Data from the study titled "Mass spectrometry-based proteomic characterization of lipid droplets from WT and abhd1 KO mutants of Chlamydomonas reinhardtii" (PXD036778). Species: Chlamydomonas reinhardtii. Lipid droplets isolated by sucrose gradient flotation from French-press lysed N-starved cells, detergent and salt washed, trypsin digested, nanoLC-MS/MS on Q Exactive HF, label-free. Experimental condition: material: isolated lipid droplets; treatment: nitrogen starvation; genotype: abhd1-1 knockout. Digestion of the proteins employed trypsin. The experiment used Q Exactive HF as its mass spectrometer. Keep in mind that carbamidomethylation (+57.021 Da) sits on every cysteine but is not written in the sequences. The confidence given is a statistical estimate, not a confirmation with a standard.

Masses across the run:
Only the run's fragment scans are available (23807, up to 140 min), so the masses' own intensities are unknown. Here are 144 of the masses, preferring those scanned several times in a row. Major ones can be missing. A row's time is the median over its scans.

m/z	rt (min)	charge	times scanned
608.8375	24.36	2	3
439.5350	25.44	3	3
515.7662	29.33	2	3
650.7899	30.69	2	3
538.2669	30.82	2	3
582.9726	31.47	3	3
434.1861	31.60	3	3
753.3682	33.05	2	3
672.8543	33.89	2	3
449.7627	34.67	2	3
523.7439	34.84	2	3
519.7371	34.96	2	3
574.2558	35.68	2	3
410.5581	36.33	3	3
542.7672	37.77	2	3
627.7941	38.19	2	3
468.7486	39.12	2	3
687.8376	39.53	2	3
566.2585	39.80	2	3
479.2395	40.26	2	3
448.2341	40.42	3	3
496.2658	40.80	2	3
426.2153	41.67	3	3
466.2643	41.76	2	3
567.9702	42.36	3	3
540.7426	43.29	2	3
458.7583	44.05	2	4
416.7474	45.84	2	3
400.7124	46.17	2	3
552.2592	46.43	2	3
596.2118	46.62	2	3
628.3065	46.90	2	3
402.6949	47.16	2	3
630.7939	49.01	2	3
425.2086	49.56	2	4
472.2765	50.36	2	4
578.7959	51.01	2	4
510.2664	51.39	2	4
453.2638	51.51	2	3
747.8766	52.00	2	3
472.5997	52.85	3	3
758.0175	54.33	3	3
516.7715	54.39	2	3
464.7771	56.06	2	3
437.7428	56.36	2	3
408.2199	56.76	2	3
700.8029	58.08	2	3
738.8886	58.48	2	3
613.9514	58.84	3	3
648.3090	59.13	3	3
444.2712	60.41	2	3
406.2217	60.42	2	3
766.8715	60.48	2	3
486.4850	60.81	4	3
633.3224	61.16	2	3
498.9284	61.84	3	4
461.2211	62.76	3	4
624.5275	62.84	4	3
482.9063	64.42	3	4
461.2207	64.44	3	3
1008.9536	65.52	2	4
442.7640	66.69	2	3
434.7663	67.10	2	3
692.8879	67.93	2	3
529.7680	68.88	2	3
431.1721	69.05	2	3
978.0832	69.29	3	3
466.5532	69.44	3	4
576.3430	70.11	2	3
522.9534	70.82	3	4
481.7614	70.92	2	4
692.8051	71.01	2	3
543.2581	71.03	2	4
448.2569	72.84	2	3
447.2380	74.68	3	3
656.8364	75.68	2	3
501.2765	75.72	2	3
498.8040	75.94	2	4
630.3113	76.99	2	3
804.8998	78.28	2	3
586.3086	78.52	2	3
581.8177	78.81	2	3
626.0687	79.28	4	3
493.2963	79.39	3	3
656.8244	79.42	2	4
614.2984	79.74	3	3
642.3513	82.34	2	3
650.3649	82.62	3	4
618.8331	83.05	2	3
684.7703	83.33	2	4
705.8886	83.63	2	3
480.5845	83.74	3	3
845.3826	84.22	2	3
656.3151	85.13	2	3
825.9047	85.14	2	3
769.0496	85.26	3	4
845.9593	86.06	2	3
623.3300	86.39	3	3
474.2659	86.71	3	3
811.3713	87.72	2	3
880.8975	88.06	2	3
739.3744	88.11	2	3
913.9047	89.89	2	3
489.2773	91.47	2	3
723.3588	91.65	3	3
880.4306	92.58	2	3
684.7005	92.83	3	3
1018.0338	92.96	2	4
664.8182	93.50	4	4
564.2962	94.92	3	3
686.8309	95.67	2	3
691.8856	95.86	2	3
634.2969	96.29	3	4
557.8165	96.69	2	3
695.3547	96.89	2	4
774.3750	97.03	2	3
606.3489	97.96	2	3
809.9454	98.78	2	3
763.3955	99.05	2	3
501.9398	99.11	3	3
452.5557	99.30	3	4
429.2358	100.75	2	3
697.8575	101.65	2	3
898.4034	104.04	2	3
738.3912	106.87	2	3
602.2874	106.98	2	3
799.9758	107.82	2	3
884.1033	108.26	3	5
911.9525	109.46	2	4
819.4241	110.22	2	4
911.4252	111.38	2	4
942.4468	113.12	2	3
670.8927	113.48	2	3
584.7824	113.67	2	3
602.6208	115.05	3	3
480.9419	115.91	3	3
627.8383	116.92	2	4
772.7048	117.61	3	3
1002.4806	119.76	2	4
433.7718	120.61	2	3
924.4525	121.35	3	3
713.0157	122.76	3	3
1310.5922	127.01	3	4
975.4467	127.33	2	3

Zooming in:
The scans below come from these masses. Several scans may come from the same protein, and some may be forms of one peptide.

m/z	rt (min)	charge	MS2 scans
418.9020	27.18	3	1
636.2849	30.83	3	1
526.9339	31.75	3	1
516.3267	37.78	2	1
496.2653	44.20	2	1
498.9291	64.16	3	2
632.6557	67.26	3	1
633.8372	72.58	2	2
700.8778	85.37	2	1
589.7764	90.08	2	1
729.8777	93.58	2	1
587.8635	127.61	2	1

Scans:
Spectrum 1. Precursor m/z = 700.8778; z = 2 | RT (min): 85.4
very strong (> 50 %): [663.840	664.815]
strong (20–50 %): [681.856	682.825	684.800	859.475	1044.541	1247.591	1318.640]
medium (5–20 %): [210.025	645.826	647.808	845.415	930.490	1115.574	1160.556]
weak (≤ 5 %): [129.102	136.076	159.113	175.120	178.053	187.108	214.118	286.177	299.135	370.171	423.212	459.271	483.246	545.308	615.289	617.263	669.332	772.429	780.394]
Call: SVVANASAELAAAAR
Certainty: high
Protein: C3H1-type domain-containing protein (CHLRE_03g145407v5, A0A2K3DVB8)
Peak assignments: y1 +R = 175.120, y5 = 459.271, y8 +AEL = 772.429, y9 +S = 859.475, y10 +A = 930.490, y11 +N = 1044.541, y12 +A = 1115.574, b2 +SV = 187.108, b3 +V = 286.177, a2 = 159.113, internal AAA = 214.118

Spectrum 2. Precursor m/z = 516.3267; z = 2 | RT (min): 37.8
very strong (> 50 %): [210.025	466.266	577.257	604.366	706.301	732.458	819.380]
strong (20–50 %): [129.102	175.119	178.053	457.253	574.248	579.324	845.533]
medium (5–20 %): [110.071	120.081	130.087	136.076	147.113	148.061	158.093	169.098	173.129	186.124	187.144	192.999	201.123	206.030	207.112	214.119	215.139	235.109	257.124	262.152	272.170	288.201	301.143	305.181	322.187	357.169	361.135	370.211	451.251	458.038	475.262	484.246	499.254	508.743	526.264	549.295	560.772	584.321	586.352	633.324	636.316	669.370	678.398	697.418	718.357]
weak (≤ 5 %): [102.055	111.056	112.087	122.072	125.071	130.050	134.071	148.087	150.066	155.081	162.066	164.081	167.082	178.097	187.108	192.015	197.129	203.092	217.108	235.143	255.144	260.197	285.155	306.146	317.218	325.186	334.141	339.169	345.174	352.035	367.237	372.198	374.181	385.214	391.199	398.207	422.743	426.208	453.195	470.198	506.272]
Call: VSLKSTVGIK
Certainty: high
Protein: Uncharacterized protein (CHLRE_01g002500v5, A0A2K3E4T1)
Peak assignments: y1 +K = 147.113, y2 +I = 260.197, y3 +G = 317.218, y6 +STV = 604.366, y7 +K = 732.458, b2 +VS = 187.108, y1-18 = 129.102, y1-17 = 130.087, y6-18 = 586.352, b2-18 = 169.098, b7-18 = 697.418

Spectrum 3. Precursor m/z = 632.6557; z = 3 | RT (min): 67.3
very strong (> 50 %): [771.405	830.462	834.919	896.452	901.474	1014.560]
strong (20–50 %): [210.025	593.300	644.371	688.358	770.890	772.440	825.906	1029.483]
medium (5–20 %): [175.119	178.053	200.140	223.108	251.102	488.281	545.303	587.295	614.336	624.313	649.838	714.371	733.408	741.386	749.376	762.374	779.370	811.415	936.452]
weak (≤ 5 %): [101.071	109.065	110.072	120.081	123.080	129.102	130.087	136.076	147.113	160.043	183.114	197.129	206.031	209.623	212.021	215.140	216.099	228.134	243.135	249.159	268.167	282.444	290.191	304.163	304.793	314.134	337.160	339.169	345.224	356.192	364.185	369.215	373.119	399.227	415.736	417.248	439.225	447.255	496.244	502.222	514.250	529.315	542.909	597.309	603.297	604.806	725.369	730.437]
Call: NLQNQLRPEDAEALER
Certainty: high
Protein: C3H1-type domain-containing protein (CHLRE_03g145407v5, A0A2K3DVB8)
Peak assignments: y1 +R = 175.119, y2 +E = 304.163, y3 +L = 417.248, y4 +A = 488.281, y6 +AE = 688.358, y9 +PED = 1029.483, y10^2 +R = 593.300, y11^2 +L = 649.838, y13^2 +NQ = 770.890, y14^2 +Q = 834.919, b2 +NL = 228.134, b3 +Q = 356.192, b10^2 = 604.806, y13-17^2 = 762.374, y14-18^2 = 825.906, b3-17 = 339.169, a2 = 200.140, Imm-Q = 101.071
Looks chimeric with: SYIEQVQLER/2 at m/z 632.83, with b2 = 251.102, b3 = 364.185, y4 = 545.303, y5 = 644.371, y7 = 901.474, y8 = 1014.560

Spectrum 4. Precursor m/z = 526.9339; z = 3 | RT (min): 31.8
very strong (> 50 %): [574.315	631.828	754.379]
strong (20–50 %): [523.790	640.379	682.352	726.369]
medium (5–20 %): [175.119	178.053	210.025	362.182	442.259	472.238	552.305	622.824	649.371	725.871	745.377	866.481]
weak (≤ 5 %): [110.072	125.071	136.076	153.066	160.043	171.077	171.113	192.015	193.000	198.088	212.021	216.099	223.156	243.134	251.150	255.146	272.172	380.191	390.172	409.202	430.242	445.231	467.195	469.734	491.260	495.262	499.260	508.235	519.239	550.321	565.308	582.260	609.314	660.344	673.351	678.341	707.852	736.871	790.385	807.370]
Call: AGSTDTYSRPISAPR
Certainty: high
Protein: MPBQ/MSBQ methyltransferase (VTE3, Q6VPQ2)
Peak assignments: y1 +R = 175.119, y2 +P = 272.172, y4 +SA = 430.242, y6 +PI = 640.379, y8^2 +SR = 442.259, y9^2 +Y = 523.790, y10^2 +T = 574.315, y11^2 +D = 631.828, y12^2 +T = 682.352, y13^2 +S = 725.871, y14^2 +G = 754.379, b3 +AGS = 216.099, y2-17 = 255.146, y8-17 = 866.481, y10-18^2 = 565.308, y11-18^2 = 622.824, y12-18^2 = 673.351, y14-18^2 = 745.377, b3-18 = 198.088, Imm-Y = 136.076, y13^2+i = 726.369

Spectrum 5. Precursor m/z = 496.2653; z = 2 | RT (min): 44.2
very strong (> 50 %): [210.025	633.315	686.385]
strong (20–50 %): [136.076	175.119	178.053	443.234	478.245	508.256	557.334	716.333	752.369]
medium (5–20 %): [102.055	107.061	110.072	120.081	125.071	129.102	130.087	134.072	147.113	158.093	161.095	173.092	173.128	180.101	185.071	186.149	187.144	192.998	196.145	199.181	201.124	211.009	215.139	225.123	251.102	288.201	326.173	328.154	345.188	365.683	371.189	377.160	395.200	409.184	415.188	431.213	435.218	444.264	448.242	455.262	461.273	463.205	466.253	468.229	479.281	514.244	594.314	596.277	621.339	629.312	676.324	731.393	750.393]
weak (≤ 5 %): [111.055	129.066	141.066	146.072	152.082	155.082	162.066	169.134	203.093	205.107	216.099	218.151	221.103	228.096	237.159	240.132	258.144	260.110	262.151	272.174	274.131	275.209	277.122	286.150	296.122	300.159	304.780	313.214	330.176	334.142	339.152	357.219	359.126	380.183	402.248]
Call: QLELVM(+15.99)SR
Certainty: fairly high
Protein: C3H1-type domain-containing protein (CHLRE_03g145407v5, A0A2K3DVB8)
Peak assignments: y1 +R = 175.119, y2 +S = 262.151, y3 +M(+15.99) = 409.184, y4 +V = 508.256, y5 +L = 621.339, b3 +QLE = 371.189, y1-17 = 158.093, y3-64 = 345.188, y6-64 = 686.385, b2-17 = 225.123, Imm-E = 102.055

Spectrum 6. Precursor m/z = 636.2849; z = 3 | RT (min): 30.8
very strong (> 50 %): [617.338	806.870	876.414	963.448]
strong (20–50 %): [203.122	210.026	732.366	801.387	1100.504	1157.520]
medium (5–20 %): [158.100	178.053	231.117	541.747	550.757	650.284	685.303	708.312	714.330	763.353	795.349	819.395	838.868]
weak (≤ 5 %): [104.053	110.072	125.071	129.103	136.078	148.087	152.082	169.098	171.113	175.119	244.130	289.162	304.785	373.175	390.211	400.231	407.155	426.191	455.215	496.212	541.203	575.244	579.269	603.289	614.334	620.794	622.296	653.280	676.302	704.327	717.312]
Call: MVSGVEM(+15.99)GHSGSN(+0.98)GGLTNR
Certainty: high
Protein: protein-S-isoprenylcysteine alpha-carbonyl methylesterase (CHLRE_02g119050v5, A0A2K3E3N0)
Peak assignments: y1 +R = 175.119, y2 +N = 289.162, y3 +T = 390.211, y6 +GGL = 617.338, y7 +N(+0.98) = 732.366, y8 +S = 819.395, y9 +G = 876.414, y10 +S = 963.448, y11 +H = 1100.504, y11^2 = 550.757, y12 +G = 1157.520, y12^2 = 579.269, y14^2 +EM(+15.99) = 717.312, y16^2 +GV = 795.349, y17^2 +S = 838.868, b2 +MV = 231.117, b6 = 603.289, y8-18 = 801.387, y11-18^2 = 541.747, y14-18^2 = 708.312, y16-64^2 = 763.353, y17-64^2 = 806.870, a2 = 203.122, internal GL = 171.113, internal VSG = 244.130, internal SGVE = 373.175, Imm-M = 104.053, Imm-H = 110.072

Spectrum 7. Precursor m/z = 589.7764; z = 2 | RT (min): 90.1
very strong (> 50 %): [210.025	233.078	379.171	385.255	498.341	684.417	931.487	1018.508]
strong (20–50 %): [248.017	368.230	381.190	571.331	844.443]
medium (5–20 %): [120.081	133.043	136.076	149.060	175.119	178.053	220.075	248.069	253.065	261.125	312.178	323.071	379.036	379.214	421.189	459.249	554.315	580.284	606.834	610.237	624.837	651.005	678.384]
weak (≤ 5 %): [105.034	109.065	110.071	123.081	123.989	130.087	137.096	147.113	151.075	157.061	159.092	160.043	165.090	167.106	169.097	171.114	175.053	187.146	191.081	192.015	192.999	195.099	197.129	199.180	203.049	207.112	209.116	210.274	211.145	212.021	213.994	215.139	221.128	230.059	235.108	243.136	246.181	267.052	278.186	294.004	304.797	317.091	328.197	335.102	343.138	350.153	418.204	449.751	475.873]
Call: CSSCWLPLR
Certainty: high
Protein: RING-type domain-containing protein (CHLRE_06g305550v5, A0A2K3DRB1)
Peak assignments: y1 +R = 175.119, y3 +PL = 385.255, y4 +L = 498.341, y5 +W = 684.417, y6 +C = 844.443, y7 +S = 931.487, y8 +S = 1018.508, b2 +CS = 248.069, b3 +S = 335.102, y3-17 = 368.230, b2-18 = 230.059, b3-18 = 317.091, a1 = 133.043, a2 = 220.075, internal LP = 211.145, Imm-W = 159.092

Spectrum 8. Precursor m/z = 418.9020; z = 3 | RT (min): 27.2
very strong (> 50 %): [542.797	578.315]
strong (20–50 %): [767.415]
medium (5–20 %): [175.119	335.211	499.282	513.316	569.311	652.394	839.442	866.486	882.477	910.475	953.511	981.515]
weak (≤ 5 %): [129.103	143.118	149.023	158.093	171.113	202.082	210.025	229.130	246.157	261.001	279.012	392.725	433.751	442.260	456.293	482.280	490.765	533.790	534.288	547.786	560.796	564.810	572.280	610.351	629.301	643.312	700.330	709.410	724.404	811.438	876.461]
Call: VASNVDRGPLAR
Certainty: high
Protein: Putative NADH:ubiquinone oxidoreductase 17.8 kDa subunit (CHLRE_12g555150v5, Q6V505)
Peak assignments: y1 +R = 175.119, y2 +A = 246.157, y4 +PL = 456.293, y5 +G = 513.316, y6^2 +R = 335.211, y7^2 +D = 392.725, y8^2 +V = 442.260, y9^2 +N = 499.282, y10^2 +S = 542.797, y11^2 +A = 578.315, b2 +VA = 171.113, y1-17 = 158.093, y2-17 = 229.130, y6-17 = 652.394, y7-17 = 767.415, y8-17 = 866.486, y8-17^2 = 433.751, y9-17^2 = 490.765, y10-18^2 = 533.790, y10-17^2 = 534.288, y11-18^2 = 569.311, a2 = 143.118, internal SN = 202.082

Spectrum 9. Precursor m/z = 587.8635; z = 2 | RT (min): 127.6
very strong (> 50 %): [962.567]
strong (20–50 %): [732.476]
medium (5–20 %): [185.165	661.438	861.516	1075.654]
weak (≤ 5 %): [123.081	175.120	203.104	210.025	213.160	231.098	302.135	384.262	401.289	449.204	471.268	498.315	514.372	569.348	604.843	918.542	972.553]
Call: VITEAFLLLR
Certainty: high
Protein: protein-S-isoprenylcysteine alpha-carbonyl methylesterase (CHLRE_02g119050v5, A0A2K3E3N0)
Peak assignments: y1 +R = 175.120, y3 +LL = 401.289, y4 +L = 514.372, y5 +F = 661.438, y6 +A = 732.476, y7 +E = 861.516, y8 +T = 962.567, y9 +I = 1075.654, b2 +VI = 213.160, y3-17 = 384.262, a2 = 185.165, internal TE-28 = 203.104, internal TE = 231.098, internal TEA = 302.135, internal TEAF = 449.204

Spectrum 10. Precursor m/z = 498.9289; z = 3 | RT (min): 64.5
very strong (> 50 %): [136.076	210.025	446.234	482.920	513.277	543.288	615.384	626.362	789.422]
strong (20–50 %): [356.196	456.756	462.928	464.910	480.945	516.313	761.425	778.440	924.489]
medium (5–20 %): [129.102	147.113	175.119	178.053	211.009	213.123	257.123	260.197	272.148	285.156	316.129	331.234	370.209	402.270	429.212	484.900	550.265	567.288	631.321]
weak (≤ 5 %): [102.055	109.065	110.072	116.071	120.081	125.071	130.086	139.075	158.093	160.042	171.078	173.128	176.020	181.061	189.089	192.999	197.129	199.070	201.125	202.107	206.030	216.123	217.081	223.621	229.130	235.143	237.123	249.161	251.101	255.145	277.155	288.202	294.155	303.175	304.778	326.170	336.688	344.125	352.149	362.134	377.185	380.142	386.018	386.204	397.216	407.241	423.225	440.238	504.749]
Call: QRLDLYYPPSSR
Certainty: high
Protein: protein-S-isoprenylcysteine alpha-carbonyl methylesterase (CHLRE_02g119050v5, A0A2K3E3N0)
Peak assignments: y1 +R = 175.119, y4 +PSS = 446.234, y4^2 = 223.621, y5 +P = 543.288, y5^2 = 272.148, b4 = 513.277, b5 +L = 626.362, b6 +Y = 789.422, y1-17 = 158.093, y4-17 = 429.212, a6 = 761.425, Imm-Y = 136.076

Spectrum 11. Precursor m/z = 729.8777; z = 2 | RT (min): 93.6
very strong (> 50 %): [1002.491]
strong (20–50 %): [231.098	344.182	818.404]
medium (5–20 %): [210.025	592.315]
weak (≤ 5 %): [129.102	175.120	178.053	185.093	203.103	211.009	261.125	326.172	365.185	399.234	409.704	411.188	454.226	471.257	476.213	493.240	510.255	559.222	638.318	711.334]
Call: TELLPSPEVQW(+31.99)K
Certainty: fairly high
Protein: Uncharacterized protein (CHLRE_01g002500v5, A0A2K3E4T1)
Peak assignments: y2 +W(+31.99)K = 365.185, y3 +Q = 493.240, y4 +V = 592.315, y6 +PE = 818.404, y6^2 = 409.704, y8 +PS = 1002.491, b2 +TE = 231.098, b3 +L = 344.182, y1-18 = 129.102, y3-17 = 476.213, b3-18 = 326.172, a2 = 203.103, internal PS = 185.093, internal PSPE = 411.188, internal PEVQ = 454.226, internal PSPEV = 510.255, internal PSPEVQ = 638.318

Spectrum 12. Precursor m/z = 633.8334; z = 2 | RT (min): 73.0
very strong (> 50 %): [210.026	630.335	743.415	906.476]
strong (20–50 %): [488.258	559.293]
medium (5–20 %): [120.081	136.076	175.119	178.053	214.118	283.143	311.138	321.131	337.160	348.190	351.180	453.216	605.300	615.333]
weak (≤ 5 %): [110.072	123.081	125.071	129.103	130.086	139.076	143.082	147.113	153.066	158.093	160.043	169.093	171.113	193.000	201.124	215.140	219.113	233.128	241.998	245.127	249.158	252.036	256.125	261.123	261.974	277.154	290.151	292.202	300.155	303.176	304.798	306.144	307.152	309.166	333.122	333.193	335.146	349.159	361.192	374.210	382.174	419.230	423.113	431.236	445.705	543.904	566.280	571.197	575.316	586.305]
Call: AAAFYLAAGAANR
Certainty: high
Protein: Acyl-coenzyme A oxidase (CHLRE_16g687350v5, A0A2K3CUM5)
Peak assignments: y1 +R = 175.119, y4 +AAN = 431.236, y5 +G = 488.258, y6 +A = 559.293, y7 +A = 630.335, y8 +L = 743.415, y9 +Y = 906.476, b2 +AA = 143.082, b3 +A = 214.118, b4 +F = 361.192, y1-17 = 158.093, y7-17^2 = 307.152, b2-18 = 125.071, a4 = 333.193, internal AF = 219.113, internal YL-28 = 249.158, internal YL = 277.154, internal FY-28 = 283.143, internal AAF = 290.151, internal FY = 311.138, internal YLA = 348.190, internal AFY = 382.174, internal YLAA = 419.230, internal AAFY = 453.216, Imm-F = 120.081, Imm-Y = 136.076

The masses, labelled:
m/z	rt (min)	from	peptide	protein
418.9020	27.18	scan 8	VASNVDRGPLAR	Putative NADH:ubiquinone oxidoreductase 17.8 kDa subunit (Q6V505)
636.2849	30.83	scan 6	MVSGVEM(+15.99)GHSGSN(+0.98)GGLTNR	protein-S-isoprenylcysteine alpha-carbonyl methylesterase (A0A2K3E3N0)
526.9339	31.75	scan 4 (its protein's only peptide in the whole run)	AGSTDTYSRPISAPR	VTE3 (rests on one peptide)
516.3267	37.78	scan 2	VSLKSTVGIK	Uncharacterized protein (A0A2K3E4T1)
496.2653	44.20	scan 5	QLELVM(+15.99)SR	C3H1-type domain-containing protein (A0A2K3DVB8)
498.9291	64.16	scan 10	QRLDLYYPPSSR	protein-S-isoprenylcysteine alpha-carbonyl methylesterase (A0A2K3E3N0)
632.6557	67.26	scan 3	NLQNQLRPEDAEALER	C3H1-type domain-containing protein (A0A2K3DVB8)
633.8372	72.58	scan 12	AAAFYLAAGAANR	Acyl-coenzyme A oxidase (A0A2K3CUM5)
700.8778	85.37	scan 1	SVVANASAELAAAAR	C3H1-type domain-containing protein (A0A2K3DVB8)
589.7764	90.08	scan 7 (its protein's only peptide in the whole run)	CSSCWLPLR	RING-type domain-containing protein (A0A2K3DRB1) (rests on one peptide)
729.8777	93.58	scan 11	TELLPSPEVQW(+31.99)K	Uncharacterized protein (A0A2K3E4T1)
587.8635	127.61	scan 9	VITEAFLLLR	protein-S-isoprenylcysteine alpha-carbonyl methylesterase (A0A2K3E3N0)

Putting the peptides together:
- Scans 1, 3 and 5: 3 peptides of C3H1-type domain-containing protein (CHLRE_03g145407v5, A0A2K3DVB8). These scans cover residues 688-702, 864-871 and 990-1005 of its 2139 residues.
- Scans 2 and 11: 2 peptides of Uncharacterized protein (CHLRE_01g002500v5, A0A2K3E4T1). These scans cover residues 86-97 and 187-196 of its 243 residues.
- Scans 6, 9 and 10: 3 peptides of protein-S-isoprenylcysteine alpha-carbonyl methylesterase (CHLRE_02g119050v5, A0A2K3E3N0). These scans cover residues 1-19, 64-73 and 131-142 of its 550 residues.